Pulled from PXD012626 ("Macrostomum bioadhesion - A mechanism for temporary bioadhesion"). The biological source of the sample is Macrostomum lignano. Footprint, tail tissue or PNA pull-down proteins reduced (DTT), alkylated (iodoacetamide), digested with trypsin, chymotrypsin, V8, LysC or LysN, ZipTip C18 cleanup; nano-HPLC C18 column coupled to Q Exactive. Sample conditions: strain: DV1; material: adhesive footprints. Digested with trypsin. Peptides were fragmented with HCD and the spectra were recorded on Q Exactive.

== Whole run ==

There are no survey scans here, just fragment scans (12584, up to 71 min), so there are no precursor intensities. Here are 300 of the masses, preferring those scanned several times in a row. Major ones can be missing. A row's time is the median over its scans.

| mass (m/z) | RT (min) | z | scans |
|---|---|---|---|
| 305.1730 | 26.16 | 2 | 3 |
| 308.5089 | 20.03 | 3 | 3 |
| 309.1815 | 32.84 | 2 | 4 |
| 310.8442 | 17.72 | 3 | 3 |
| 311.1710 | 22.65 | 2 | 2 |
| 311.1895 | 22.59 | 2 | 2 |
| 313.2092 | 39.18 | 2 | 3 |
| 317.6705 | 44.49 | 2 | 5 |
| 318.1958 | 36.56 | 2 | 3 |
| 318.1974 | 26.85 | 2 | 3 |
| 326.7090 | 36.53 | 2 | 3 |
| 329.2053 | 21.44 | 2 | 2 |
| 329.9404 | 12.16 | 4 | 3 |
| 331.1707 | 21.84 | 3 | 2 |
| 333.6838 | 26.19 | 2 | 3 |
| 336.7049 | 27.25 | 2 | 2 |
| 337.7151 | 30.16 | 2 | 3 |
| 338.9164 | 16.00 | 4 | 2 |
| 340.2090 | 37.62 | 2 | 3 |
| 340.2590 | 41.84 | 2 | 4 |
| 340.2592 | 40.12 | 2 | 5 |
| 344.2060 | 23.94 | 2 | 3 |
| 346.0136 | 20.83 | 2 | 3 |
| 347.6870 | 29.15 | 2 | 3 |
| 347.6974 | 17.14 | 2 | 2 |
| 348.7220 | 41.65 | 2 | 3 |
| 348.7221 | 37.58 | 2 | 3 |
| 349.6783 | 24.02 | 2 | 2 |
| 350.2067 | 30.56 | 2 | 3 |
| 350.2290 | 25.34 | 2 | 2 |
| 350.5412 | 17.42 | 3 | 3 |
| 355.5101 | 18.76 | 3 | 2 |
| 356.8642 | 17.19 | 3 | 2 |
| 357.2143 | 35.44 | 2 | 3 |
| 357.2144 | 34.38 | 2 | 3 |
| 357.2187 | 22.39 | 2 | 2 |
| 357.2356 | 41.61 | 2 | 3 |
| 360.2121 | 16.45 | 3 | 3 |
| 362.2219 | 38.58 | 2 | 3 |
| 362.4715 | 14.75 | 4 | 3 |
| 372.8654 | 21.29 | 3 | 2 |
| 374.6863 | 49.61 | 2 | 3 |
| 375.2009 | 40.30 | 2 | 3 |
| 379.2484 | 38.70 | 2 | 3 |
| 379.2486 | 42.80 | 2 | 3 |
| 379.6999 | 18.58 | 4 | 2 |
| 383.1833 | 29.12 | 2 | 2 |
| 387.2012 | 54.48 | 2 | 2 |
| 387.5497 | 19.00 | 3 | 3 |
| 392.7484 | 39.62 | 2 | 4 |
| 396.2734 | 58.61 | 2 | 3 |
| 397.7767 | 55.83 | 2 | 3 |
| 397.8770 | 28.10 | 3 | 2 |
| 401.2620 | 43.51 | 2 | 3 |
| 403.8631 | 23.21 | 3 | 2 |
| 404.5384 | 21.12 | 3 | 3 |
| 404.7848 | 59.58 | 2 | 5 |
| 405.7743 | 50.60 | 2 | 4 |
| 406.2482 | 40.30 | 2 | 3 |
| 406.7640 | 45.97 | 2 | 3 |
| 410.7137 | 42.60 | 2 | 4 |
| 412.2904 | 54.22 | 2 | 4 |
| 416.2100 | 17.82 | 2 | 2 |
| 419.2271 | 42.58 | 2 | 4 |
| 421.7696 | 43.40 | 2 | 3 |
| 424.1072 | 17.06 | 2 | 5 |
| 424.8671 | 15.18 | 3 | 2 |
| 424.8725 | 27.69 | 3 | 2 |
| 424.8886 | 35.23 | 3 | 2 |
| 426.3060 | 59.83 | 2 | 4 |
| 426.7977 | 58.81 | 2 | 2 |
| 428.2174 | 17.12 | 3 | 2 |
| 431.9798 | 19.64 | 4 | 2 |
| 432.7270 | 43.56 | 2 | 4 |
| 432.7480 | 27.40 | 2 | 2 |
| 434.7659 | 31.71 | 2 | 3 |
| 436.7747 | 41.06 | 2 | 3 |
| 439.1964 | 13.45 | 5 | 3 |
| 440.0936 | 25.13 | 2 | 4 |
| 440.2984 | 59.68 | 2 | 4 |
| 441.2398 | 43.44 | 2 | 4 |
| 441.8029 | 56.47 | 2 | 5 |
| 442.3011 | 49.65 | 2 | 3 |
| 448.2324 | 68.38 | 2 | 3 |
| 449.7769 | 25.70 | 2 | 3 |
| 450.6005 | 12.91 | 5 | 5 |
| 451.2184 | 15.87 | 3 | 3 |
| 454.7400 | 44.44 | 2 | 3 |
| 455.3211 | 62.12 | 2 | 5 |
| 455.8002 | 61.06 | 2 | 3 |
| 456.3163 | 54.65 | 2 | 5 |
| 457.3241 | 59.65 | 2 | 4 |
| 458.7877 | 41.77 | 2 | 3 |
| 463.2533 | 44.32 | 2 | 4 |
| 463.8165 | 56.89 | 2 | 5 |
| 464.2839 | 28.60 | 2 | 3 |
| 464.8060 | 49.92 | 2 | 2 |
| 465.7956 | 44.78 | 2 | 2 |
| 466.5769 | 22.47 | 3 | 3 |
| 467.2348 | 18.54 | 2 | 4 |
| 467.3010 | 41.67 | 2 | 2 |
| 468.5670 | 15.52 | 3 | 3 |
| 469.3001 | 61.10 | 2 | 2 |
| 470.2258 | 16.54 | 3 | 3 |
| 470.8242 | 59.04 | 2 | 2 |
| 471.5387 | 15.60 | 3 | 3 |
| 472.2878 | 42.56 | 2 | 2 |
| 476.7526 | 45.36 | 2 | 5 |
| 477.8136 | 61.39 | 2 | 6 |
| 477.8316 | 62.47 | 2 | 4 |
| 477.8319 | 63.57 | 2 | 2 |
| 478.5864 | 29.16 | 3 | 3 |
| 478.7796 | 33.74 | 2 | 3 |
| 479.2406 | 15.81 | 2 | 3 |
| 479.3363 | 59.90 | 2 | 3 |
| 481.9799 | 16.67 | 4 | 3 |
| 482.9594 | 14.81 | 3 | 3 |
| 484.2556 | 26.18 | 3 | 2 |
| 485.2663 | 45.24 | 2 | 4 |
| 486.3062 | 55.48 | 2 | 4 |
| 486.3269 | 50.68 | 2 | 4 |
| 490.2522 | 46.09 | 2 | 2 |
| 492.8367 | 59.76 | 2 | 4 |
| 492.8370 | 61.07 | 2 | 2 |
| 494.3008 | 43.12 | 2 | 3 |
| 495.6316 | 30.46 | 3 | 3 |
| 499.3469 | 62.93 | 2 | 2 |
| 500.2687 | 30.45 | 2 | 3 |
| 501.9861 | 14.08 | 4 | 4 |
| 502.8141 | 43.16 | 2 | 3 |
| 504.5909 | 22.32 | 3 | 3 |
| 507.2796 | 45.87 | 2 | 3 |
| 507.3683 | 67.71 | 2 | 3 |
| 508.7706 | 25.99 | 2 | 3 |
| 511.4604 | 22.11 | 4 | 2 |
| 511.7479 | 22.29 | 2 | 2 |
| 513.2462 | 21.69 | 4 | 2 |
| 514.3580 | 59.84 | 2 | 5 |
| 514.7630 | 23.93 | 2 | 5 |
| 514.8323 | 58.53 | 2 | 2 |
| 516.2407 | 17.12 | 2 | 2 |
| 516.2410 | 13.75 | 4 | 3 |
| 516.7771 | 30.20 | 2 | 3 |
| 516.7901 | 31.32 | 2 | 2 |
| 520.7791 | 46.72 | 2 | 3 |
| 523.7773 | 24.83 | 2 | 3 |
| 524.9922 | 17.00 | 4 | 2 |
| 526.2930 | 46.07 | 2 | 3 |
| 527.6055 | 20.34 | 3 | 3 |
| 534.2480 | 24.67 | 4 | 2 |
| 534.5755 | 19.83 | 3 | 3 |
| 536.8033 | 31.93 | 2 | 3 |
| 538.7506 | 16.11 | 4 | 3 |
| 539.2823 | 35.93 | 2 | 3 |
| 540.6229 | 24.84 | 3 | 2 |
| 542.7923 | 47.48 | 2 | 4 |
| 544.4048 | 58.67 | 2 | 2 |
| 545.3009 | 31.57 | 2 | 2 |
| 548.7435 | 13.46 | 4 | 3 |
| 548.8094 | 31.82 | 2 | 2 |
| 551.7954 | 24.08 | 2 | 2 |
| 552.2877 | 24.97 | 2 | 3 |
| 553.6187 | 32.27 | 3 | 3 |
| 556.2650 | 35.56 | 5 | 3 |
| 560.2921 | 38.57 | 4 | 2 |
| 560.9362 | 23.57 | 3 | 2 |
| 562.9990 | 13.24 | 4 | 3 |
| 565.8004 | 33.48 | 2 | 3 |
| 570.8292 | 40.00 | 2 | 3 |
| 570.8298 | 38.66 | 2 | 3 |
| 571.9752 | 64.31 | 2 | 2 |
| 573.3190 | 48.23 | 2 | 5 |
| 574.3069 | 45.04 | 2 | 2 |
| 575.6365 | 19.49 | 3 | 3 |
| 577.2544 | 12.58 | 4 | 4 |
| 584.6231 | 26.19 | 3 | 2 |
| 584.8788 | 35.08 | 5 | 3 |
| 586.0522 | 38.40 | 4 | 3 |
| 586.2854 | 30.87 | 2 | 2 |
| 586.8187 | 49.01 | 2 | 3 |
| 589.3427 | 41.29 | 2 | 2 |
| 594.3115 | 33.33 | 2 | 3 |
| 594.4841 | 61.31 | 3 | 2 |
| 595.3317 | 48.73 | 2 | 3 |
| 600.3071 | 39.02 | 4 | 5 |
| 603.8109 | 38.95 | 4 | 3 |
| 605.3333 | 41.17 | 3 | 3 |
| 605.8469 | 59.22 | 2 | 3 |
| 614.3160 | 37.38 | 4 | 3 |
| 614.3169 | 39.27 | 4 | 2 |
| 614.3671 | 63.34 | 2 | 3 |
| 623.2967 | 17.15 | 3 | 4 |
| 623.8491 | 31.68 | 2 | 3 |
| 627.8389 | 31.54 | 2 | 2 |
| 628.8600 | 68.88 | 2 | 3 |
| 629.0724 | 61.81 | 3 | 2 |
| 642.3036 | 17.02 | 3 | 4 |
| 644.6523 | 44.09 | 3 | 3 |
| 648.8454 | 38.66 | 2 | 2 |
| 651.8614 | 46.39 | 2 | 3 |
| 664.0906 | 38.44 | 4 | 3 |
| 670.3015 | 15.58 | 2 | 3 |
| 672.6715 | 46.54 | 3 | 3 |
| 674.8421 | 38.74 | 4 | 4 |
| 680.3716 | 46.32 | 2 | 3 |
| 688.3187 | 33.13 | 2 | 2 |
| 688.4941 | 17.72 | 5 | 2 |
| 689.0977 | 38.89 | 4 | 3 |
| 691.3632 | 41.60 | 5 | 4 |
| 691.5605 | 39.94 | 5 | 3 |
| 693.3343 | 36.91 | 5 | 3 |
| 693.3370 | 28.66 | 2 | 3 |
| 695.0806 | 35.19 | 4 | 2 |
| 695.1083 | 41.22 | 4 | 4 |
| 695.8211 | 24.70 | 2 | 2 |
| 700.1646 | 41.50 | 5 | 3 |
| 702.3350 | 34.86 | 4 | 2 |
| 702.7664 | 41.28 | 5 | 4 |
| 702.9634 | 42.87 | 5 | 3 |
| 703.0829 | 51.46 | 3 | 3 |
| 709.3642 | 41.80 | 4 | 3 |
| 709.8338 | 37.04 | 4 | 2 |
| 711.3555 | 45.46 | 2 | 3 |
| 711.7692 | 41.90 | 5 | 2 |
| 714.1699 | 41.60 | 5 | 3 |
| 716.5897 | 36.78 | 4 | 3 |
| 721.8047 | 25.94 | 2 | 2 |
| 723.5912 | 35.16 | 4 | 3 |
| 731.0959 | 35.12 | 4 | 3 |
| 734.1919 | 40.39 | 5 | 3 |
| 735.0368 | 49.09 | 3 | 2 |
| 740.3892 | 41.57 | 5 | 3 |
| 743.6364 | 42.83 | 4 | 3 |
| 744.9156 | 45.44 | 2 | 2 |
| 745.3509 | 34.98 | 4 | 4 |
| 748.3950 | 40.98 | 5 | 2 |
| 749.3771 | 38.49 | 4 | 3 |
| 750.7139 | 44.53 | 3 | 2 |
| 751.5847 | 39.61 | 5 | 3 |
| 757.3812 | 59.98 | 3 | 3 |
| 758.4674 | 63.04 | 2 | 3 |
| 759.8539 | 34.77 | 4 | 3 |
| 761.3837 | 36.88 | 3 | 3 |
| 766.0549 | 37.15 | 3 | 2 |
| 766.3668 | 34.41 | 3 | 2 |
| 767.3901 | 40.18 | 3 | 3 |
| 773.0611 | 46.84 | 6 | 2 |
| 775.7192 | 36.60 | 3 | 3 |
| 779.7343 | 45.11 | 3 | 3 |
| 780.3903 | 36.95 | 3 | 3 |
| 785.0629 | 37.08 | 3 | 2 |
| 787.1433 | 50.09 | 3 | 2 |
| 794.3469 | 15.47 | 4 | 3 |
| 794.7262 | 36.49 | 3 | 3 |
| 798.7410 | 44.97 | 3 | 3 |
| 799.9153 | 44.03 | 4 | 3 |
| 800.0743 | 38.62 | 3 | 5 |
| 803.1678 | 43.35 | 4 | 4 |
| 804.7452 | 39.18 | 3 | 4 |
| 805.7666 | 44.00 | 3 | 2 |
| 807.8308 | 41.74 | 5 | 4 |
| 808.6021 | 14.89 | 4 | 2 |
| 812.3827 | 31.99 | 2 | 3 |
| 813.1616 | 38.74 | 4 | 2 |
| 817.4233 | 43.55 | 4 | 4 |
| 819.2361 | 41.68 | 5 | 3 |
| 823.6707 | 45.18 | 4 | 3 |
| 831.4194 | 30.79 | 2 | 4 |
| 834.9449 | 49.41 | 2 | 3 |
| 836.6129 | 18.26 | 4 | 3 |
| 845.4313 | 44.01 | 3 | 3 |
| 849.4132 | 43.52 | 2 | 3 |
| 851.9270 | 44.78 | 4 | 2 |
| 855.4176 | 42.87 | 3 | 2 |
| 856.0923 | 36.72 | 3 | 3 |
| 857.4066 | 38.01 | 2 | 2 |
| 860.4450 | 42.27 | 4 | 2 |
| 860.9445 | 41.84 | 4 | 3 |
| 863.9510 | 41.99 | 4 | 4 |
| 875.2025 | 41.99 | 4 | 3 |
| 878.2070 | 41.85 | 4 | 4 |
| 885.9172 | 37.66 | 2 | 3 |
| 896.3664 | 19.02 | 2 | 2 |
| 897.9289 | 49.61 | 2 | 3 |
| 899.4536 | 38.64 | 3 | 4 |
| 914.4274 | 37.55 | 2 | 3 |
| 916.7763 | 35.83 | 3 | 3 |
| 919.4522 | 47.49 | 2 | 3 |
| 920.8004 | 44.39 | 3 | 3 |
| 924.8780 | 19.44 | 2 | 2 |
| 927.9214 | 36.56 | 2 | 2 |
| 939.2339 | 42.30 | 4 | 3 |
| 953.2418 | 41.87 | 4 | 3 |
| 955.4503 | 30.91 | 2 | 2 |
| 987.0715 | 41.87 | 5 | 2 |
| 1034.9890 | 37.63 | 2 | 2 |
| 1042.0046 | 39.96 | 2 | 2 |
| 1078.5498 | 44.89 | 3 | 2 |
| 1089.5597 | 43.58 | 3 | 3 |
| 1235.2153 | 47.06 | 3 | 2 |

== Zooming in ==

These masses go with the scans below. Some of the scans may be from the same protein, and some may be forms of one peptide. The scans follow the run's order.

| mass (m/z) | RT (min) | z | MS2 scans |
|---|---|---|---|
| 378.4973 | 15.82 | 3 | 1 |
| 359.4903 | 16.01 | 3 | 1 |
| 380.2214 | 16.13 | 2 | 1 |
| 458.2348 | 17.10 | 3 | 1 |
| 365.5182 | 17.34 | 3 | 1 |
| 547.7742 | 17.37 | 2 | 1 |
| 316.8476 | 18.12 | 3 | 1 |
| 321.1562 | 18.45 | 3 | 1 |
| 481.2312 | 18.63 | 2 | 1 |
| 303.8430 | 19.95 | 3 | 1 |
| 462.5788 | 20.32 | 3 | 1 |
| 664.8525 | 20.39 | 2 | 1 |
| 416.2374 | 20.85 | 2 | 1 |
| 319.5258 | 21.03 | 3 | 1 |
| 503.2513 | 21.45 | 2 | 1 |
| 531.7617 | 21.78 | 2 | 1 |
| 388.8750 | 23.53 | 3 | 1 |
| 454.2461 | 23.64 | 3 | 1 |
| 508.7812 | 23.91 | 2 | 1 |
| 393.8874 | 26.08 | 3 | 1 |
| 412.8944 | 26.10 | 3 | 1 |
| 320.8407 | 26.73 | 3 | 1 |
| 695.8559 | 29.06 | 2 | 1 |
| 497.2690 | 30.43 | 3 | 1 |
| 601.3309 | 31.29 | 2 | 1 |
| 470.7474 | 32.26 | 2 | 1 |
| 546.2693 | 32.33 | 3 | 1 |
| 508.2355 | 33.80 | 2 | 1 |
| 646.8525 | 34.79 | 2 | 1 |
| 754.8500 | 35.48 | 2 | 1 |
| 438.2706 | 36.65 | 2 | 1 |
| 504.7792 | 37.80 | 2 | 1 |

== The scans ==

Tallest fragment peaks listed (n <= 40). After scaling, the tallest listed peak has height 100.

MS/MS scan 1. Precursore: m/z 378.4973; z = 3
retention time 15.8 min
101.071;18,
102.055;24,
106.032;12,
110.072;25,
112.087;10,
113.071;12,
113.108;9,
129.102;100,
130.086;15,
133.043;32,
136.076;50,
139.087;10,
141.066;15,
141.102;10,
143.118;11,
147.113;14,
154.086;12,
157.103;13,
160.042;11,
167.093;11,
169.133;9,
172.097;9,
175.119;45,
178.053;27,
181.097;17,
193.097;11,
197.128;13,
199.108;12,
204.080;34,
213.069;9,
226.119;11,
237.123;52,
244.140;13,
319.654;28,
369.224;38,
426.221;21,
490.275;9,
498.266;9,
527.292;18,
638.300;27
ID: TYC(cam)APDGH(cam)R
Certainty: 35%
Source protein: VWFA domain-containing protein (BOX15_Mlig022224g1, A0A267GJ37), if the peptide is right
Labelled peaks: 175.119 (y1) | 426.221 (y3) | 638.300 (y5) | 319.654 (y5^2) | 237.123 (a2) | 110.072 (immonium H) | 112.087 (immonium R-NH3) | 133.043 (immonium C(cam)) | 136.076 (immonium Y)

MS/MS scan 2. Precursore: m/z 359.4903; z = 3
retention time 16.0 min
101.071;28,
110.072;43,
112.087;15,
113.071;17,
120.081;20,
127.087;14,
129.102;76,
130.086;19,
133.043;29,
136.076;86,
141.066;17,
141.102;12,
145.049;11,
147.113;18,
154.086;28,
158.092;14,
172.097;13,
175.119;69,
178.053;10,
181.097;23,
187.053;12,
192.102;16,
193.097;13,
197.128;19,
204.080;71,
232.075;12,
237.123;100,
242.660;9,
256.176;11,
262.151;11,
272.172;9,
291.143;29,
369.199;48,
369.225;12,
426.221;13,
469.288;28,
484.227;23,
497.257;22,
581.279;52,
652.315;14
ID: TYC(cam)APDGHR
Certainty: 99%
Source protein: VWFA domain-containing protein (BOX15_Mlig022224g1, A0A267GJ37)
Labelled peaks: 175.119 (y1) | 369.199 (y3) | 484.227 (y4) | 581.279 (y5) | 291.143 (y5^2) | 652.315 (y6) | 158.092 (y1-NH3) | 237.123 (a2) | 204.080 (internal C(cam)A-CO) | 232.075 (internal C(cam)A) | 110.072 (immonium H) | 112.087 (immonium R-NH3) | 133.043 (immonium C(cam)) | 136.076 (immonium Y)

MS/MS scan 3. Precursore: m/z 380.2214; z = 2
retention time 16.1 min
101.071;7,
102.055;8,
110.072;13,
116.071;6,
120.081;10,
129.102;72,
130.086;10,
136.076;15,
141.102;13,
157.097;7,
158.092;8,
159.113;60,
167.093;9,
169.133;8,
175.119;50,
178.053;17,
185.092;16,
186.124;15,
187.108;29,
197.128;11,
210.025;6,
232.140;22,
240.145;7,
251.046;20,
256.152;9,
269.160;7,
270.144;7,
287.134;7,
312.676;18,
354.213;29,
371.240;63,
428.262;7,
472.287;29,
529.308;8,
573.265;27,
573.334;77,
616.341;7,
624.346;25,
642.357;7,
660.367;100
ID: VSTTPVR
Certainty: 99%
Source protein: VWFA domain-containing protein (BOX15_Mlig022224g1, A0A267GJ37)
Labelled peaks: 175.119 (y1) | 371.240 (y3) | 472.287 (y4) | 573.334 (y5) | 660.367 (y6) | 187.108 (b2) | 158.092 (y1-NH3) | 354.213 (y3-NH3) | 642.357 (y6-H2O) | 270.144 (b3-H2O) | 159.113 (a2) | 169.133 (internal PV-CO) | 197.128 (internal PV)

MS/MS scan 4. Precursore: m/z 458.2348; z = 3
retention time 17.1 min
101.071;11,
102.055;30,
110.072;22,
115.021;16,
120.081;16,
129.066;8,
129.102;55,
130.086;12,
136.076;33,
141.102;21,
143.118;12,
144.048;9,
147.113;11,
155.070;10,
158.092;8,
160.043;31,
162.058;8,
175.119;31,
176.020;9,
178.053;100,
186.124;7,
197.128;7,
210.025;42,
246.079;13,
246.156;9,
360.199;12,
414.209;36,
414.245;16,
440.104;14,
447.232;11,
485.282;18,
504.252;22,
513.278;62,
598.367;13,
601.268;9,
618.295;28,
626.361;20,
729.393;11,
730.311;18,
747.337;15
ID: ARGEVIENGSNAR
Certainty: 99%
Source protein: MD-2-related lipid-recognition domain-containing protein (BOX15_Mlig033458g3, A0A267GAH4)
Labelled peaks: 175.119 (y1) | 246.156 (y2) | 360.199 (y3) | 447.232 (y4) | 504.252 (y5) | 618.295 (y6) | 747.337 (y7) | 414.209 (b4) | 513.278 (b5) | 626.361 (b6) | 158.092 (y1-NH3) | 601.268 (y6-NH3) | 730.311 (y7-NH3) | 485.282 (a5) | 598.367 (a6) | 102.055 (immonium E)

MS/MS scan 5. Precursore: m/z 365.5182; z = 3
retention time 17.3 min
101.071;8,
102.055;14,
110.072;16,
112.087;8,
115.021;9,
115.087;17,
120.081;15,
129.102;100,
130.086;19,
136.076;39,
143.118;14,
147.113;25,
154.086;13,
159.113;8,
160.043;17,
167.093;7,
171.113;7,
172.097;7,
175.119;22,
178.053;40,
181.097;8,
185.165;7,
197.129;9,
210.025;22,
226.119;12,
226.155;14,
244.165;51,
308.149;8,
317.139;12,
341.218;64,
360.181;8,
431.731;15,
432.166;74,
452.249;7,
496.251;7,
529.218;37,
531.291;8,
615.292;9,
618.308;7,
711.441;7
ID: RC(cam)DPPQPPK
Certainty: 99%
Source protein: VWFA domain-containing protein (BOX15_Mlig022224g1, A0A267GJ37)
Labelled peaks: 147.113 (y1) | 244.165 (y2) | 341.218 (y3) | 171.113 (y3^2) | 317.139 (b2) | 432.166 (b3) | 529.218 (b4) | 129.102 (y1-H2O) | 130.086 (y1-NH3) | 226.155 (y2-H2O) | 452.249 (y4-NH3) | 101.071 (immonium Q) | 112.087 (immonium R-NH3)

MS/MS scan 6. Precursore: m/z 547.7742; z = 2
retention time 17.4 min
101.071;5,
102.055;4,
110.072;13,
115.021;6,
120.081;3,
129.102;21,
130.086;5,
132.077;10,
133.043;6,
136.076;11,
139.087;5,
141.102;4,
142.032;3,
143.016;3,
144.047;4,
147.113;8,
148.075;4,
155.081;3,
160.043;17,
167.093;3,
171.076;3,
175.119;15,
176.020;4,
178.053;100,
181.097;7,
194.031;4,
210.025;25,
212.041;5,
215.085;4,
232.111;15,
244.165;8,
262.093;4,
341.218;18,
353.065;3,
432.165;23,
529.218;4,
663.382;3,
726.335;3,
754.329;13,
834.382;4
The same neutral mass as scan 5, in a different charge state and at about the same time. The peaks in common include scan 5's b3, b4, y1, y2 and y3.
ID: RC(cam)DPPQPPK
Certainty: 99%
Source protein: VWFA domain-containing protein (BOX15_Mlig022224g1, A0A267GJ37)
Labelled peaks: 147.113 (y1) | 244.165 (y2) | 341.218 (y3) | 663.382 (y6) | 432.165 (b3) | 529.218 (b4) | 754.329 (b6) | 129.102 (y1-H2O) | 130.086 (y1-NH3) | 726.335 (a6) | 101.071 (immonium Q) | 133.043 (immonium C(cam))

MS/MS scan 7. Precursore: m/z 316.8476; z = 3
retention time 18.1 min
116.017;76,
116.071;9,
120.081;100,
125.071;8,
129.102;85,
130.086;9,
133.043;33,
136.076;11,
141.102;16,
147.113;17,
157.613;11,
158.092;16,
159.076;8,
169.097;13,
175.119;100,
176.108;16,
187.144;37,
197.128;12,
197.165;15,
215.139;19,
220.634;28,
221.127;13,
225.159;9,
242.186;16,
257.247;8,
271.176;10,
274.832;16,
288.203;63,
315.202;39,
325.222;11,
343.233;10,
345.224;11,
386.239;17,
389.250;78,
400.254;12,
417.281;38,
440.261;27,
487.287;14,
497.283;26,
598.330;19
ID: KLTGC(cam)TIR
Certainty: 99%
Source protein: VWFA domain-containing protein (BOX15_Mlig022224g1, A0A267GJ37)
Labelled peaks: 175.119 (y1) | 288.203 (y2) | 389.250 (y3) | 242.186 (b2) | 343.233 (b3) | 400.254 (b4) | 158.092 (y1-NH3) | 271.176 (y2-NH3) | 225.159 (b2-NH3) | 325.222 (b3-H2O) | 133.043 (immonium C(cam))

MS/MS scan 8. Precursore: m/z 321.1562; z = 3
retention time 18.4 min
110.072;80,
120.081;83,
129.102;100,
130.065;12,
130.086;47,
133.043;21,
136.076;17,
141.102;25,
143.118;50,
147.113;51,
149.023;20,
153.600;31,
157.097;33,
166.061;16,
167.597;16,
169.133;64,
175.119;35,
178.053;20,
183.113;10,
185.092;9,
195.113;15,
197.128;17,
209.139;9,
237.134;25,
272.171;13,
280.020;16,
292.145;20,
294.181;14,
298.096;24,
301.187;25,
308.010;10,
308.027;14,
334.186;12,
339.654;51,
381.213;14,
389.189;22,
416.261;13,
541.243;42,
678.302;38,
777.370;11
ID: SPVHC(cam)SFK
Certainty: 99%
Source protein: VWFA domain-containing protein (BOX15_Mlig022224g1, A0A267GJ37)
Labelled peaks: 147.113 (y1) | 294.181 (y2) | 381.213 (y3) | 541.243 (y4) | 678.302 (y5) | 339.654 (y5^2) | 777.370 (y6) | 389.189 (y6^2) | 292.145 (y7^3) | 185.092 (b2) | 129.102 (y1-H2O) | 130.086 (y1-NH3) | 157.097 (a2) | 169.133 (internal PV-CO) | 197.128 (internal PV) | 209.139 (internal VH-CO) | 237.134 (internal VH) | 298.096 (internal HC(cam)) | 334.186 (internal PVH) | 110.072 (immonium H) | 120.081 (immonium F) | 133.043 (immonium C(cam))

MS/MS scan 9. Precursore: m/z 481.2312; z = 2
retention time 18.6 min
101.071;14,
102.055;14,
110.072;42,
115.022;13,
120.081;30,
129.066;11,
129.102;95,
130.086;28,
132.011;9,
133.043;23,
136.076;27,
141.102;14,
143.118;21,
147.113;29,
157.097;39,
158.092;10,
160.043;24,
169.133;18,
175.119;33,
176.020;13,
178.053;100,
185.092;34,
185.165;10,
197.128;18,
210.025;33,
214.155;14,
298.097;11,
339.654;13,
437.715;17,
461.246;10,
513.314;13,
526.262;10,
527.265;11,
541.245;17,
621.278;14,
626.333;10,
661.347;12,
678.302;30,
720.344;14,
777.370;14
Same neutral mass as scan 8, at another charge and at about the same time. Recurring here: that scan's b2, y1, y4, y5, y5^2 and y6.
ID: SPVHC(cam)SFK
Certainty: 98%
Source protein: VWFA domain-containing protein (BOX15_Mlig022224g1, A0A267GJ37)
Labelled peaks: 147.113 (y1) | 541.245 (y4) | 678.302 (y5) | 339.654 (y5^2) | 777.370 (y6) | 437.715 (y7^2) | 185.092 (b2) | 129.102 (y1-H2O) | 130.086 (y1-NH3) | 157.097 (a2) | 110.072 (immonium H) | 120.081 (immonium F) | 133.043 (immonium C(cam))

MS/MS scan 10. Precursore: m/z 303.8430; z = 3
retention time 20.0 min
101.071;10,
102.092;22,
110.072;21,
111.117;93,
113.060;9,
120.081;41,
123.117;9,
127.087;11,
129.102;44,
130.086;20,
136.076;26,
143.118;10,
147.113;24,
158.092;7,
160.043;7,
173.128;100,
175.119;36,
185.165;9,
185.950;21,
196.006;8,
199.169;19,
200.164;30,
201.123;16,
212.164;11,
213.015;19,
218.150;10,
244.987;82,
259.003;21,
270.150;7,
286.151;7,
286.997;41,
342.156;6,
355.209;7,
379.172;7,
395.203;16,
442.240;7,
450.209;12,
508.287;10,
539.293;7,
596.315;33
ID: ISIGPSHAK
Certainty: 99%
Source protein: WSC domain-containing protein (A0A1I8GHS4)
Labelled peaks: 147.113 (y1) | 218.150 (y2) | 355.209 (y3) | 442.240 (y4) | 539.293 (y5) | 270.150 (y5^2) | 596.315 (y6) | 201.123 (b2) | 129.102 (y1-H2O) | 130.086 (y1-NH3) | 173.128 (a2) | 379.172 (internal GPSH) | 110.072 (immonium H)

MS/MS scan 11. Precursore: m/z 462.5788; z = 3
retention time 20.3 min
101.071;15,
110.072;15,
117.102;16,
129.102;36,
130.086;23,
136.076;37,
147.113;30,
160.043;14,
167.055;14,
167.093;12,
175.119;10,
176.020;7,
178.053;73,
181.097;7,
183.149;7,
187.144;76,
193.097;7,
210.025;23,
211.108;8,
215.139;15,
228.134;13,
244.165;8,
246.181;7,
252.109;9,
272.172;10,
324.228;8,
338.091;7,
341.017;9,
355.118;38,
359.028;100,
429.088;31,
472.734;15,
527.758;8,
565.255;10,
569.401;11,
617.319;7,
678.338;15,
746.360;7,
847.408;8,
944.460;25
ID: TIVQPTEC(cam)K(cam)PR
Certainty: 85%
Source protein: VWFA domain-containing protein (BOX15_Mlig022224g1, A0A267GJ37)
Labelled peaks: 175.119 (y1) | 272.172 (y2) | 617.319 (y4) | 746.360 (y5) | 847.408 (y6) | 944.460 (y7) | 472.734 (y7^2) | 215.139 (b2) | 527.758 (y8-H2O^2) | 187.144 (a2) | 101.071 (immonium Q)

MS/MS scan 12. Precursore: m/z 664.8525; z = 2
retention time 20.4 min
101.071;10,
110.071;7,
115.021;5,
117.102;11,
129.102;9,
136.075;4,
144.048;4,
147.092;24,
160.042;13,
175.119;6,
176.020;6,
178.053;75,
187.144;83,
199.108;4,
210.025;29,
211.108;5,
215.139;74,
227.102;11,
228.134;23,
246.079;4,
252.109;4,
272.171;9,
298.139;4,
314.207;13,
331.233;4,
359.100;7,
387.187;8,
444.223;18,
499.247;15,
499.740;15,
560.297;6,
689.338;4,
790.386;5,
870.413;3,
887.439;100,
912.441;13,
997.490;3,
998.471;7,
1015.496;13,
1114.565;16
Against scan 11, the neutral mass is about 57.02 Da lighter. Shared peaks include scan 11's b2, y1 and y2. Moved by the same mass, divided by the ion's charge: that scan's y4 to 560.297, y5 to 689.338, y6 to 790.386, y7 to 887.439, y7^2 to 444.223.
ID: TIVQPTEC(cam)KPR
Certainty: 99%
Source protein: VWFA domain-containing protein (BOX15_Mlig022224g1, A0A267GJ37)
Labelled peaks: 175.119 (y1) | 272.171 (y2) | 560.297 (y4) | 689.338 (y5) | 790.386 (y6) | 887.439 (y7) | 444.223 (y7^2) | 1015.496 (y8) | 1114.565 (y9) | 215.139 (b2) | 314.207 (b3) | 387.187 (y6-NH3^2) | 870.413 (y7-NH3) | 997.490 (y8-H2O) | 998.471 (y8-NH3) | 499.247 (y8-H2O^2) | 499.740 (y8-NH3^2) | 187.144 (a2) | 199.108 (internal PT) | 228.134 (internal VQ) | 101.071 (immonium Q)

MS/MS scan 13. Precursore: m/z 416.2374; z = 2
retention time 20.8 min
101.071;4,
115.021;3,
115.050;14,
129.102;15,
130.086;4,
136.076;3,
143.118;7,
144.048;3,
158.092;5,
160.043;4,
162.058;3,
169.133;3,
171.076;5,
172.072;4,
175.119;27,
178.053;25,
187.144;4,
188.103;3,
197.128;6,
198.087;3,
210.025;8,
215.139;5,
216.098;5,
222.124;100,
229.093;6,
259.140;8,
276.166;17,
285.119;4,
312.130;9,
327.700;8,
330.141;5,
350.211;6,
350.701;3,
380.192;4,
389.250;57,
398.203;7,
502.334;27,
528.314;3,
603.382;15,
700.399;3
ID: GGNTIITR
Certainty: 99%
Source protein: VWFA domain-containing protein (BOX15_Mlig022224g1, A0A267GJ37)
Labelled peaks: 175.119 (y1) | 276.166 (y2) | 389.250 (y3) | 502.334 (y4) | 603.382 (y5) | 115.050 (b2) | 229.093 (b3) | 330.141 (b4) | 158.092 (y1-NH3) | 259.140 (y2-NH3) | 700.399 (y6-NH3) | 350.211 (y6-H2O^2) | 350.701 (y6-NH3^2) | 312.130 (b4-H2O) | 172.072 (internal GN) | 187.144 (internal TI-CO) | 188.103 (internal NT-CO) | 197.128 (internal TI-H2O) | 198.087 (internal NT-H2O) | 215.139 (internal TI) | 216.098 (internal NT)

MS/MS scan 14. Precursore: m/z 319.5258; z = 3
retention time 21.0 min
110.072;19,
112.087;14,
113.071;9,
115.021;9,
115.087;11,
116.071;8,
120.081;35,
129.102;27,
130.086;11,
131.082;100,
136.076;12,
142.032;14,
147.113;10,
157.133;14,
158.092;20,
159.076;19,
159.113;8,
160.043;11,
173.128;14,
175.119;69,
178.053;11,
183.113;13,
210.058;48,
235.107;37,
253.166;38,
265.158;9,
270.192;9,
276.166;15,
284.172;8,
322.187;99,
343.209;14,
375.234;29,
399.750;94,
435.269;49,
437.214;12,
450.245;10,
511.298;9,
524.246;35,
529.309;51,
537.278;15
ID: SALRPSGLR
Certainty: 99%
Source protein: Serine hydroxymethyltransferase (BOX15_Mlig000733g2, A0A267FH55)
Labelled peaks: 175.119 (y1) | 529.309 (y5) | 265.158 (y5^2) | 343.209 (y6^2) | 399.750 (y7^2) | 435.269 (y8^2) | 159.076 (b2) | 158.092 (y1-NH3) | 270.192 (y2-H2O) | 511.298 (y5-H2O) | 131.082 (a2) | 112.087 (immonium R-NH3)

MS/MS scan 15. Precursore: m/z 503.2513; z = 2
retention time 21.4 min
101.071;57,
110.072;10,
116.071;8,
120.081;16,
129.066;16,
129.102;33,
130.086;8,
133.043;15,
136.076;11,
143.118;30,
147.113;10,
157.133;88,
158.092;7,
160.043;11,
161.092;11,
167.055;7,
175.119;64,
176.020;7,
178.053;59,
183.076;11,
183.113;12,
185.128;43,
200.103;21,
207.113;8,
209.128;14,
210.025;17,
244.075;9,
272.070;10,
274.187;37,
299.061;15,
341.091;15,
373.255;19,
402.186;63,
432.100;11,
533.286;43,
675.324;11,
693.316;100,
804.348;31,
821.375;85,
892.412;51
ID: LAQC(cam)C(cam)VVR
Certainty: 99%
Source protein: VWFA domain-containing protein (BOX15_Mlig022224g1, A0A267GJ37)
Labelled peaks: 175.119 (y1) | 274.187 (y2) | 373.255 (y3) | 533.286 (y4) | 693.316 (y5) | 821.375 (y6) | 892.412 (y7) | 185.128 (b2) | 158.092 (y1-NH3) | 804.348 (y6-NH3) | 157.133 (a2) | 200.103 (internal AQ) | 101.071 (immonium Q) | 133.043 (immonium C(cam))

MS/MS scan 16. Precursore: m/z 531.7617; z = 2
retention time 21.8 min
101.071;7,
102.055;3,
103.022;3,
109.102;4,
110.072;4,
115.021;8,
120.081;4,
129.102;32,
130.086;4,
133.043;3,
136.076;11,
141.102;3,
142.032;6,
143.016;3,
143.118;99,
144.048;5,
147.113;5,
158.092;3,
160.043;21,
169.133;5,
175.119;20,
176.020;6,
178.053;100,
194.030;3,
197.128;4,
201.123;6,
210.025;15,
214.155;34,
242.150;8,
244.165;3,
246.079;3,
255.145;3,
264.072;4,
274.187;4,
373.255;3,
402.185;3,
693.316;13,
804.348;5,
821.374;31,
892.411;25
Against scan 15, this peptide measures about 57.02 Da heavier. Shared peaks include scan 15's y1, y2, y3, y5, y6 and y7. Shifted by that mass: scan 15's b2 to 242.150.
ID: (cam)-LAQC(cam)C(cam)VVR
Certainty: 85%
Source protein: VWFA domain-containing protein (BOX15_Mlig022224g1, A0A267GJ37)
Labelled peaks: 175.119 (y1) | 274.187 (y2) | 373.255 (y3) | 693.316 (y5) | 821.374 (y6) | 892.411 (y7) | 242.150 (b2) | 158.092 (y1-NH3) | 804.348 (y6-NH3) | 143.118 (a1) | 214.155 (a2) | 101.071 (immonium Q) | 133.043 (immonium C(cam))

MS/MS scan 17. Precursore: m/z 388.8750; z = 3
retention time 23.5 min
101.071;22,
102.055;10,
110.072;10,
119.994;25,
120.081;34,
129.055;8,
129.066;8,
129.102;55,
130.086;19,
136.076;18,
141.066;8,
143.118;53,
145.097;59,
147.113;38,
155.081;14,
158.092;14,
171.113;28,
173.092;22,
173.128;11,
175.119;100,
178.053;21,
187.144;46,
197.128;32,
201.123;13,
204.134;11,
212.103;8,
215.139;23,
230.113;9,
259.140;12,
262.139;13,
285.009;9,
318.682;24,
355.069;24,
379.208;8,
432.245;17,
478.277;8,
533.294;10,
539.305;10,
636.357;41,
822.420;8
ID: TAGLADPNLHR
Certainty: 99%
Source protein: Bleomycin hydrolase (A0A1I8G844)
Labelled peaks: 175.119 (y1) | 539.305 (y4) | 636.357 (y5) | 318.682 (y5^2) | 822.420 (y7) | 173.092 (b2) | 230.113 (b3) | 158.092 (y1-NH3) | 155.081 (b2-H2O) | 212.103 (b3-H2O) | 145.097 (a2) | 110.072 (immonium H)

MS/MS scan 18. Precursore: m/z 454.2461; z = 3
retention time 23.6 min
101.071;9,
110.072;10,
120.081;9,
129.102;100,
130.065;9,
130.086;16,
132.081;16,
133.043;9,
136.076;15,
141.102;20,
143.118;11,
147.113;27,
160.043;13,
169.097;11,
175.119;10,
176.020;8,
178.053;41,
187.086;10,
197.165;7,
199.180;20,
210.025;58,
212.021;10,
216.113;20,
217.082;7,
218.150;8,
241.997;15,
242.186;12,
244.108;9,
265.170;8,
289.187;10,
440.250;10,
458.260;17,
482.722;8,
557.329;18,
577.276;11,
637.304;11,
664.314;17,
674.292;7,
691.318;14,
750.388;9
ID: TDKLVINC(cam)QAAK
Certainty: 99%
Source protein: VWFA domain-containing protein (BOX15_Mlig022224g1, A0A267GJ37)
Labelled peaks: 147.113 (y1) | 218.150 (y2) | 289.187 (y3) | 577.276 (y5) | 691.318 (y6) | 217.082 (b2) | 458.260 (b4) | 557.329 (b5) | 129.102 (y1-H2O) | 130.086 (y1-NH3) | 674.292 (y6-NH3) | 440.250 (b4-H2O) | 101.071 (immonium Q) | 133.043 (immonium C(cam))

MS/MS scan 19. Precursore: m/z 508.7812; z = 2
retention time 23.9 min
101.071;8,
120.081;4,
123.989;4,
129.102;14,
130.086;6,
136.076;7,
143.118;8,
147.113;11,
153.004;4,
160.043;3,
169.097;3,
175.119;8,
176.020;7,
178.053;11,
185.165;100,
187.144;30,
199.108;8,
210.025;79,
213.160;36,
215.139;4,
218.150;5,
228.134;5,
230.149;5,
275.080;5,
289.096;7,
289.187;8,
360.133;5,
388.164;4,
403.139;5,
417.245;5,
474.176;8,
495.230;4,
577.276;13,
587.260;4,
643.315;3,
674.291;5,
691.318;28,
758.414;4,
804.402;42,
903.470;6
Relative to scan 18, this peptide measures about 344.17 Da lighter. Recurring here: scan 18's y1, y2, y3, y5 and y6. Shifted by that mass: that scan's b5 to 213.160 (b2 here).
ID: LVINC(cam)QAAK
Certainty: 99%
Source protein: VWFA domain-containing protein (BOX15_Mlig022224g1, A0A267GJ37)
Labelled peaks: 147.113 (y1) | 218.150 (y2) | 289.187 (y3) | 417.245 (y4) | 577.276 (y5) | 691.318 (y6) | 804.402 (y7) | 903.470 (y8) | 213.160 (b2) | 129.102 (y1-H2O) | 130.086 (y1-NH3) | 674.291 (y6-NH3) | 185.165 (a2) | 228.134 (internal IN) | 275.080 (internal NC(cam)) | 289.096 (internal C(cam)Q) | 360.133 (internal C(cam)QA) | 388.164 (internal INC(cam)) | 403.139 (internal NC(cam)Q) | 474.176 (internal NC(cam)QA) | 101.071 (immonium Q)

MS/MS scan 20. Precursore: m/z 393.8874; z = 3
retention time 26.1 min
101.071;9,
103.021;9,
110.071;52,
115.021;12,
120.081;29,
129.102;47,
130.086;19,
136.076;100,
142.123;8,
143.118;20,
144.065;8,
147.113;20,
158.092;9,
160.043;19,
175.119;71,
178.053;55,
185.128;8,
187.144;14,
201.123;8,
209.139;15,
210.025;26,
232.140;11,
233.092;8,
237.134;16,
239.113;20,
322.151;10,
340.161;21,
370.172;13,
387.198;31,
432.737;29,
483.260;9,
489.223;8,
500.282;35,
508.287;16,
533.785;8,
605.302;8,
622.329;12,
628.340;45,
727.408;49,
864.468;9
ID: ITTHVQLPDR
Certainty: 99%
Source protein: VWFA domain-containing protein (BOX15_Mlig022224g1, A0A267GJ37)
Labelled peaks: 175.119 (y1) | 387.198 (y3) | 500.282 (y4) | 628.340 (y5) | 727.408 (y6) | 864.468 (y7) | 432.737 (y7^2) | 483.260 (y8^2) | 533.785 (y9^2) | 158.092 (y1-NH3) | 370.172 (y3-NH3) | 187.144 (a2) | 209.139 (internal HV-CO) | 237.134 (internal HV) | 239.113 (internal TH) | 322.151 (internal TTH-H2O) | 340.161 (internal TTH) | 101.071 (immonium Q) | 110.071 (immonium H)

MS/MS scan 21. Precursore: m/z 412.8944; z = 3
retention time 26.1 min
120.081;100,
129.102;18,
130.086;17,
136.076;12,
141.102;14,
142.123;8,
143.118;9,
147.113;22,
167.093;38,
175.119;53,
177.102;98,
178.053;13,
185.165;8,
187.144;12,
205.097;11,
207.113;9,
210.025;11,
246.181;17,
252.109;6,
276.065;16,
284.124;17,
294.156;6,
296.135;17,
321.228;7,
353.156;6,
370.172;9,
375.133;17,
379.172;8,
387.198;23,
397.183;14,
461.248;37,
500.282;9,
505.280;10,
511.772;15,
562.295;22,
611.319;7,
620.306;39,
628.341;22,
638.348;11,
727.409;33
Relative to scan 20, this peptide measures about 57.02 Da heavier. Recurring here: scan 20's y1, y3, y4, y5 and y6. Shifted by that mass, divided by the ion's charge: that scan's y7^2 to 461.248, y8^2 to 511.772, y9^2 to 562.295.
ID: ITTH(cam)VQLPDR
Certainty: 90%
Source protein: VWFA domain-containing protein (BOX15_Mlig022224g1, A0A267GJ37)
Labelled peaks: 175.119 (y1) | 387.198 (y3) | 500.282 (y4) | 628.341 (y5) | 727.409 (y6) | 461.248 (y7^2) | 511.772 (y8^2) | 562.295 (y9^2) | 370.172 (y3-NH3) | 611.319 (y5-NH3) | 187.144 (a2) | 379.172 (internal TTH(cam)-H2O) | 397.183 (internal TTH(cam))

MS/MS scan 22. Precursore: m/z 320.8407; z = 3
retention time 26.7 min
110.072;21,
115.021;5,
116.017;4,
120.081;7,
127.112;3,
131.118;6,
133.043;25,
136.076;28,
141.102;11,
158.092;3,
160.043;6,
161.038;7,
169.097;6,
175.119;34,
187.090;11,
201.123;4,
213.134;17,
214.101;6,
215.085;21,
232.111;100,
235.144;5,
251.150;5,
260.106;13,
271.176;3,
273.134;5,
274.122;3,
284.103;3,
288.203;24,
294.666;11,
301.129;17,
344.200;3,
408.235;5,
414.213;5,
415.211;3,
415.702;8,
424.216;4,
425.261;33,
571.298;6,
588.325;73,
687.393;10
ID: IC(cam)VYHLR
Certainty: 99%
Source protein: VWFA domain-containing protein (BOX15_Mlig022224g1, A0A267GJ37)
Labelled peaks: 175.119 (y1) | 288.203 (y2) | 425.261 (y3) | 213.134 (y3^2) | 588.325 (y4) | 294.666 (y4^2) | 687.393 (y5) | 344.200 (y5^2) | 424.216 (y6^2) | 274.122 (b2) | 158.092 (y1-NH3) | 271.176 (y2-NH3) | 408.235 (y3-NH3) | 571.298 (y4-NH3) | 415.702 (y6-NH3^2) | 232.111 (internal C(cam)V-CO) | 251.150 (internal HL) | 260.106 (internal C(cam)V) | 273.134 (internal YH-CO) | 301.129 (internal YH) | 414.213 (internal YHL) | 110.072 (immonium H) | 133.043 (immonium C(cam)) | 136.076 (immonium Y)

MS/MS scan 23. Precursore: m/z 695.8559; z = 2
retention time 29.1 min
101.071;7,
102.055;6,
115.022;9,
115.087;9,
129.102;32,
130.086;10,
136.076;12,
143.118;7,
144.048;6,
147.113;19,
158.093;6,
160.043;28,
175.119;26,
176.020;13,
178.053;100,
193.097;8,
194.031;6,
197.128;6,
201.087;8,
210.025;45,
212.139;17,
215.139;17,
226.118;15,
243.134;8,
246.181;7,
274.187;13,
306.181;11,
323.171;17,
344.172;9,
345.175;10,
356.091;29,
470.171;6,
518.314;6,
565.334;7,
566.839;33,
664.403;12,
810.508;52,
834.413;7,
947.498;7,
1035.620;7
ID: C(pyrocam)DPPQPPKEIVK
Certainty: 40%
Source protein: VWFA domain-containing protein (BOX15_Mlig022224g1, A0A267GJ37), if the peptide is right
Labelled peaks: 147.113 (y1) | 246.181 (y2) | 810.508 (y7) | 1035.620 (y9) | 518.314 (y9^2) | 566.839 (y10^2) | 356.091 (b3) | 129.102 (y1-H2O) | 130.086 (y1-NH3) | 323.171 (internal PPQ) | 565.334 (internal PPKEI) | 664.403 (internal PPKEIV) | 101.071 (immonium Q) | 102.055 (immonium E)

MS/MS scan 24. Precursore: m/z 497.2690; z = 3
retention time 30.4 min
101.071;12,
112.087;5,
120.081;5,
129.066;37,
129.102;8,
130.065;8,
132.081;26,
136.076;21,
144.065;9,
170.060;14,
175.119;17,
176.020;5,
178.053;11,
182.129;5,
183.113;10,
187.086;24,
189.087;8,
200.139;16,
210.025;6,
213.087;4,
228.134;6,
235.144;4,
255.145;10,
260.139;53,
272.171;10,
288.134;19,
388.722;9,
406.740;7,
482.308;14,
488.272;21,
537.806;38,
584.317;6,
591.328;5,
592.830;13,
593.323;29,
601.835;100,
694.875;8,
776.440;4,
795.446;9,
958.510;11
ID: TWQVYSSRPIPR
Certainty: 99%
Source protein: VWFA domain-containing protein (BOX15_Mlig022224g1, A0A267GJ37)
Labelled peaks: 175.119 (y1) | 272.171 (y2) | 482.308 (y4) | 406.740 (y7^2) | 488.272 (y8^2) | 537.806 (y9^2) | 601.835 (y10^2) | 694.875 (y11^2) | 288.134 (b2) | 255.145 (y2-NH3) | 795.446 (y7-NH3) | 958.510 (y8-NH3) | 592.830 (y10-H2O^2) | 593.323 (y10-NH3^2) | 260.139 (a2) | 200.139 (internal QV-CO) | 228.134 (internal QV) | 101.071 (immonium Q) | 112.087 (immonium R-NH3) | 136.076 (immonium Y)

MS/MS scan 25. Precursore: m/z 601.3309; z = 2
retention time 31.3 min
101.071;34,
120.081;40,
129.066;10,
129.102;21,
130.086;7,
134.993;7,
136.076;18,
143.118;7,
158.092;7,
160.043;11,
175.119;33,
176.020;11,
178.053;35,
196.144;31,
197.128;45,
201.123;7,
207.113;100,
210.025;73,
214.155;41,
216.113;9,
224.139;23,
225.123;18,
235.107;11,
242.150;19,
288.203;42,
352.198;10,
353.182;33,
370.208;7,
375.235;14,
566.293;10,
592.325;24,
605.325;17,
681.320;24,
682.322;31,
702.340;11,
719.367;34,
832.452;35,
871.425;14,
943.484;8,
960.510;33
ID: QLQLNTESLR
Certainty: 99%
Source protein: SUEL-type lectin domain-containing protein (BOX15_Mlig034414g1, A0A267FPS5)
Labelled peaks: 175.119 (y1) | 288.203 (y2) | 375.235 (y3) | 605.325 (y5) | 719.367 (y6) | 832.452 (y7) | 960.510 (y8) | 242.150 (b2) | 370.208 (b3) | 158.092 (y1-NH3) | 702.340 (y6-NH3) | 943.484 (y8-NH3) | 224.139 (b2-H2O) | 225.123 (b2-NH3) | 352.198 (b3-H2O) | 353.182 (b3-NH3) | 101.071 (a1) | 214.155 (a2) | 592.325 (prec-H2O^2) | 201.123 (internal SL)

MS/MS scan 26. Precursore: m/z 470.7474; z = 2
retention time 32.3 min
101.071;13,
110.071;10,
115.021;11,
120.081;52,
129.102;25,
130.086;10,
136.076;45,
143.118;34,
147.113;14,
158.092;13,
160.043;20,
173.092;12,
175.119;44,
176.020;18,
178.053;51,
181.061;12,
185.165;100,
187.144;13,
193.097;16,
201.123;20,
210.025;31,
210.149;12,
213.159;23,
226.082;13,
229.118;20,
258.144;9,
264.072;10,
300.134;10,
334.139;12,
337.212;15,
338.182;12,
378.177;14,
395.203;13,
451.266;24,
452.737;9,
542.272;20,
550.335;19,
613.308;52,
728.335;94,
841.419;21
ID: VLDAFYGR
Certainty: 99%
Source protein: SUEL-type lectin domain-containing protein (A0A1I8FI08)
Labelled peaks: 175.119 (y1) | 395.203 (y3) | 542.272 (y4) | 613.308 (y5) | 728.335 (y6) | 841.419 (y7) | 213.159 (b2) | 158.092 (y1-NH3) | 378.177 (y3-NH3) | 185.165 (a2) | 201.123 (internal LD-CO) | 229.118 (internal LD) | 334.139 (internal DAF) | 120.081 (immonium F) | 136.076 (immonium Y)

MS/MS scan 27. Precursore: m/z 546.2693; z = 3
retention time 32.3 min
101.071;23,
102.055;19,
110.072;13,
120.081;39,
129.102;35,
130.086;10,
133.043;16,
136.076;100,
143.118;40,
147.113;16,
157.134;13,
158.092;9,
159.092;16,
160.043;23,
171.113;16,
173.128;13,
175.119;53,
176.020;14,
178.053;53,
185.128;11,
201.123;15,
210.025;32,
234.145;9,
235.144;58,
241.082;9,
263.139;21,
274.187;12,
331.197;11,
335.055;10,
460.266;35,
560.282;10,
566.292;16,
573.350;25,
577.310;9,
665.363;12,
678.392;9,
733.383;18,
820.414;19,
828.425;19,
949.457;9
ID: KWSSAQESC(cam)IWVR
Certainty: 99%
Source protein: VWFA domain-containing protein (BOX15_Mlig022224g1, A0A267GJ37)
Labelled peaks: 175.119 (y1) | 274.187 (y2) | 460.266 (y3) | 573.350 (y4) | 733.383 (y5) | 820.414 (y6) | 949.457 (y7) | 158.092 (b2^2) | 560.282 (b5) | 101.071 (immonium Q) | 102.055 (immonium E) | 133.043 (immonium C(cam)) | 159.092 (immonium W)

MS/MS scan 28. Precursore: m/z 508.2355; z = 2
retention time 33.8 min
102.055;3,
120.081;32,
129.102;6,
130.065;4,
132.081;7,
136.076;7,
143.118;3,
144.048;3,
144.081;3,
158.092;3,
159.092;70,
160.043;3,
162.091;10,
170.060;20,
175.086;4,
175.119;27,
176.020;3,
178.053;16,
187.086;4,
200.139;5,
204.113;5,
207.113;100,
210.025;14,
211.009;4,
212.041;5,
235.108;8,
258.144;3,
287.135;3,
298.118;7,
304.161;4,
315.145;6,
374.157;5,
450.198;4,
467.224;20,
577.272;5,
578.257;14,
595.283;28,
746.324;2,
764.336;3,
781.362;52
ID: SFWQYER
Certainty: 99%
Source protein: VWFA domain-containing protein (BOX15_Mlig022224g1, A0A267GJ37)
Labelled peaks: 175.119 (y1) | 304.161 (y2) | 467.224 (y3) | 595.283 (y4) | 781.362 (y5) | 235.108 (b2) | 158.092 (y1-NH3) | 287.135 (y2-NH3) | 450.198 (y3-NH3) | 577.272 (y4-H2O) | 578.257 (y4-NH3) | 764.336 (y5-NH3) | 207.113 (a2) | 315.145 (internal WQ) | 102.055 (immonium E) | 120.081 (immonium F) | 136.076 (immonium Y) | 159.092 (immonium W)

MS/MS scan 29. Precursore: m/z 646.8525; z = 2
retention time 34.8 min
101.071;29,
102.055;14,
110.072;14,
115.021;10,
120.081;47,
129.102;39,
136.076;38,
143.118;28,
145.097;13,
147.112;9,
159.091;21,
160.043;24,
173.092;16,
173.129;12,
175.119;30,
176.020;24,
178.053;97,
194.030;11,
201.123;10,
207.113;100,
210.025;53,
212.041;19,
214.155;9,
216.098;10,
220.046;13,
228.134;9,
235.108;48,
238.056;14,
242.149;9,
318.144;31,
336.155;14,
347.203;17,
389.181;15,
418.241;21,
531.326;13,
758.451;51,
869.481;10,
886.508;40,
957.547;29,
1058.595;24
ID: SFTAQLNLATAR
Certainty: 99%
Source protein: SUEL-type lectin domain-containing protein (BOX15_Mlig034414g1, A0A267FPS5)
Labelled peaks: 175.119 (y1) | 347.203 (y3) | 418.241 (y4) | 531.326 (y5) | 758.451 (y7) | 886.508 (y8) | 957.547 (y9) | 1058.595 (y10) | 235.108 (b2) | 336.155 (b3) | 869.481 (y8-NH3) | 318.144 (b3-H2O) | 389.181 (b4-H2O) | 207.113 (a2) | 145.097 (internal TA-CO) | 173.092 (internal TA) | 214.155 (internal QL-CO) | 228.134 (internal LN) | 242.149 (internal QL) | 101.071 (immonium Q) | 120.081 (immonium F)

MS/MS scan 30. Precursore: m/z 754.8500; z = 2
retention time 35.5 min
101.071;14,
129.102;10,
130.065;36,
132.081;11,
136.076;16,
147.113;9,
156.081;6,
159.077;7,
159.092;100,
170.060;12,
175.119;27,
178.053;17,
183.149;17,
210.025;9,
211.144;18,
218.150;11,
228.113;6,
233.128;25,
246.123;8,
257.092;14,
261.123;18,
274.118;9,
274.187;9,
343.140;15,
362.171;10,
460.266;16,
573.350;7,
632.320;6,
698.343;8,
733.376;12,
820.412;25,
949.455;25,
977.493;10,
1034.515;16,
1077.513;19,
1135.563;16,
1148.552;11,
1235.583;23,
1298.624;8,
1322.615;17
Relative to scan 27, this peptide measures about 128.10 Da lighter. The peaks in common include that scan's y1, y2, y3, y4, y5, y6 and y7.
ID: WSSAQESC(cam)IWVR
Certainty: 99%
Source protein: VWFA domain-containing protein (BOX15_Mlig022224g1, A0A267GJ37)
Labelled peaks: 175.119 (y1) | 274.187 (y2) | 460.266 (y3) | 573.350 (y4) | 733.376 (y5) | 820.412 (y6) | 949.455 (y7) | 1077.513 (y8) | 1148.552 (y9) | 1235.583 (y10) | 1322.615 (y11) | 274.118 (b2) | 343.140 (b3-H2O) | 246.123 (a2) | 159.077 (internal SA) | 101.071 (immonium Q) | 159.092 (immonium W)
Apparently also in the isolation window: IPYTGPFTADEVAK (2+, m/z 754.88): 147.113 (y1) | 211.144 (b2) | 218.150 (y2) | 632.320 (y6) | 977.493 (y9) | 1034.515 (y10) | 1135.563 (y11) | 1298.624 (y12)

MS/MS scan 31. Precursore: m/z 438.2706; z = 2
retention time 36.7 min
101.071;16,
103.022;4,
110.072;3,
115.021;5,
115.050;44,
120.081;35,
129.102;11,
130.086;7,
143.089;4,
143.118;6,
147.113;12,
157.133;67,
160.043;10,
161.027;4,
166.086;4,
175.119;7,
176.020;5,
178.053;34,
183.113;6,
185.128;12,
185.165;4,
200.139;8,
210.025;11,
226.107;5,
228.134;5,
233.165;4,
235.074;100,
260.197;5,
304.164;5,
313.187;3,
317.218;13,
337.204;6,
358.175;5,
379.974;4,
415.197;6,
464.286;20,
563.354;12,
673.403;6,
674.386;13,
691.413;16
ID: ALQVFGLK
Certainty: 99%
Source protein: Serine hydroxymethyltransferase (BOX15_Mlig000733g2, A0A267FH55)
Labelled peaks: 147.113 (y1) | 260.197 (y2) | 317.218 (y3) | 464.286 (y4) | 563.354 (y5) | 691.413 (y6) | 185.128 (b2) | 313.187 (b3) | 129.102 (y1-H2O) | 130.086 (y1-NH3) | 674.386 (y6-NH3) | 157.133 (a2) | 304.164 (internal VFG) | 101.071 (immonium Q) | 120.081 (immonium F)

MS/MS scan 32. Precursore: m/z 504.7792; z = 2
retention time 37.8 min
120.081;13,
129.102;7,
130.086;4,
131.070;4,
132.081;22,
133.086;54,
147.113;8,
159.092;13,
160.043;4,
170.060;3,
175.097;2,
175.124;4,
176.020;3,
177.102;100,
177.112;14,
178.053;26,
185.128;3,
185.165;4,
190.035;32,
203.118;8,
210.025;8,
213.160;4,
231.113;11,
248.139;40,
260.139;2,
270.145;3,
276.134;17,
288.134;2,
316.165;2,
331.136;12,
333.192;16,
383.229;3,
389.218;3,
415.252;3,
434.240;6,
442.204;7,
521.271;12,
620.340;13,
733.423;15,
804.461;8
ID: (cam)-FAIVSTWK
Certainty: 85%
Source protein: VWFA domain-containing protein (BOX15_Mlig022224g1, A0A267GJ37)
Labelled peaks: 147.113 (y1) | 333.192 (y2) | 434.240 (y3) | 521.271 (y4) | 620.340 (y5) | 733.423 (y6) | 804.461 (y7) | 276.134 (b2) | 389.218 (b3) | 129.102 (y1-H2O) | 130.086 (y1-NH3) | 316.165 (y2-NH3) | 177.102 (a1) | 248.139 (a2) | 185.128 (internal AI) | 185.165 (internal IV-CO) | 213.160 (internal IV) | 260.139 (internal TW-CO) | 288.134 (internal TW) | 120.081 (immonium F) | 159.092 (immonium W)

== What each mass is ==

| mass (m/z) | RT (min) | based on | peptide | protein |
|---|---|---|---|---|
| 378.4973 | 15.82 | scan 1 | TYC(cam)APDGH(cam)R (only a guess) | VWFA domain-containing protein (A0A267GJ37), if the peptide is right |
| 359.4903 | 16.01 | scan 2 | TYC(cam)APDGHR | VWFA domain-containing protein (A0A267GJ37) |
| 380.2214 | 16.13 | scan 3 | VSTTPVR | VWFA domain-containing protein (A0A267GJ37) |
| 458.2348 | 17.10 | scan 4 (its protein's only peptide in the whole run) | ARGEVIENGSNAR | MD-2-related lipid-recognition domain-containing protein (A0A267GAH4) (rests on one peptide) |
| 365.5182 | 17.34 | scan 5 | RC(cam)DPPQPPK | VWFA domain-containing protein (A0A267GJ37) |
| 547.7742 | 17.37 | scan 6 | RC(cam)DPPQPPK | VWFA domain-containing protein (A0A267GJ37) |
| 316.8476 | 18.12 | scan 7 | KLTGC(cam)TIR | VWFA domain-containing protein (A0A267GJ37) |
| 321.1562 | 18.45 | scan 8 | SPVHC(cam)SFK | VWFA domain-containing protein (A0A267GJ37) |
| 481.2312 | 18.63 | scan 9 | SPVHC(cam)SFK | VWFA domain-containing protein (A0A267GJ37) |
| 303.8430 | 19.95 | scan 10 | ISIGPSHAK | WSC domain-containing protein (A0A1I8GHS4) |
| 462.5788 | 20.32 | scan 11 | TIVQPTEC(cam)K(cam)PR | VWFA domain-containing protein (A0A267GJ37) |
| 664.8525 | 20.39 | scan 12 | TIVQPTEC(cam)KPR | VWFA domain-containing protein (A0A267GJ37) |
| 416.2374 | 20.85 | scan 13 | GGNTIITR | VWFA domain-containing protein (A0A267GJ37) |
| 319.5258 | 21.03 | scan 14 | SALRPSGLR | Serine hydroxymethyltransferase (A0A267FH55) |
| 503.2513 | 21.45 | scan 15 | LAQC(cam)C(cam)VVR | VWFA domain-containing protein (A0A267GJ37) |
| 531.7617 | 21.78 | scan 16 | (cam)-LAQC(cam)C(cam)VVR | VWFA domain-containing protein (A0A267GJ37) |
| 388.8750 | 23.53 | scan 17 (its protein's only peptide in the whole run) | TAGLADPNLHR | Bleomycin hydrolase (A0A1I8G844) (rests on one peptide) |
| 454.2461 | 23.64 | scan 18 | TDKLVINC(cam)QAAK | VWFA domain-containing protein (A0A267GJ37) |
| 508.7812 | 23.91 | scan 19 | LVINC(cam)QAAK | VWFA domain-containing protein (A0A267GJ37) |
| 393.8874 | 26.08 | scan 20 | ITTHVQLPDR | VWFA domain-containing protein (A0A267GJ37) |
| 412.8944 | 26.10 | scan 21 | ITTH(cam)VQLPDR | VWFA domain-containing protein (A0A267GJ37) |
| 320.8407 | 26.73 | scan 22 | IC(cam)VYHLR | VWFA domain-containing protein (A0A267GJ37) |
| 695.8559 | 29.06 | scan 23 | C(pyrocam)DPPQPPKEIVK (only a guess) | VWFA domain-containing protein (A0A267GJ37), if the peptide is right |
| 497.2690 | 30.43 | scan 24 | TWQVYSSRPIPR | VWFA domain-containing protein (A0A267GJ37) |
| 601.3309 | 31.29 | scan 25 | QLQLNTESLR | SUEL-type lectin domain-containing protein (A0A267FPS5) |
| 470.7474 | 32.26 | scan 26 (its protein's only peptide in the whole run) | VLDAFYGR | SUEL-type lectin domain-containing protein (A0A1I8FI08) (rests on one peptide) |
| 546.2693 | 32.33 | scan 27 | KWSSAQESC(cam)IWVR | VWFA domain-containing protein (A0A267GJ37) |
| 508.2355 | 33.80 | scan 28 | SFWQYER | VWFA domain-containing protein (A0A267GJ37) |
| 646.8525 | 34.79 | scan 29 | SFTAQLNLATAR | SUEL-type lectin domain-containing protein (A0A267FPS5) |
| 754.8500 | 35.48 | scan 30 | WSSAQESC(cam)IWVR | VWFA domain-containing protein (A0A267GJ37) |
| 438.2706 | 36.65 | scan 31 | ALQVFGLK | Serine hydroxymethyltransferase (A0A267FH55) |
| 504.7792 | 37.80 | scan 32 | (cam)-FAIVSTWK | VWFA domain-containing protein (A0A267GJ37) |

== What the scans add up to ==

- Scans 2, 3, 5, 6, 7, 8, 9, 11, 12, 13, 15, 16, 18, 19, 20, 21, 22, 24, 27, 28, 30 and 32: 17 peptides of VWFA domain-containing protein (BOX15_Mlig022224g1, A0A267GJ37). These scans cover residues 1275-1282, 1313-1319, 1328-1334, 1344-1354, 1372-1378, 1546-1553, 1682-1689, 1918-1926, 2038-2045, 2048-2060, 2065-2072, 2088-2097, 2170-2178, 2183-2194 and 2201-2212 of its 4112 residues. Scans 1 and 23 may belong here too.
- Scans 14 and 31: 2 peptides of Serine hydroxymethyltransferase (BOX15_Mlig000733g2, A0A267FH55). These scans cover residues 91-98 and 382-390 of its 472 residues.
- Scans 25 and 29: 2 peptides of SUEL-type lectin domain-containing protein (BOX15_Mlig034414g1, A0A267FPS5). These scans cover residues 526-537 and 554-563 of its 3494 residues.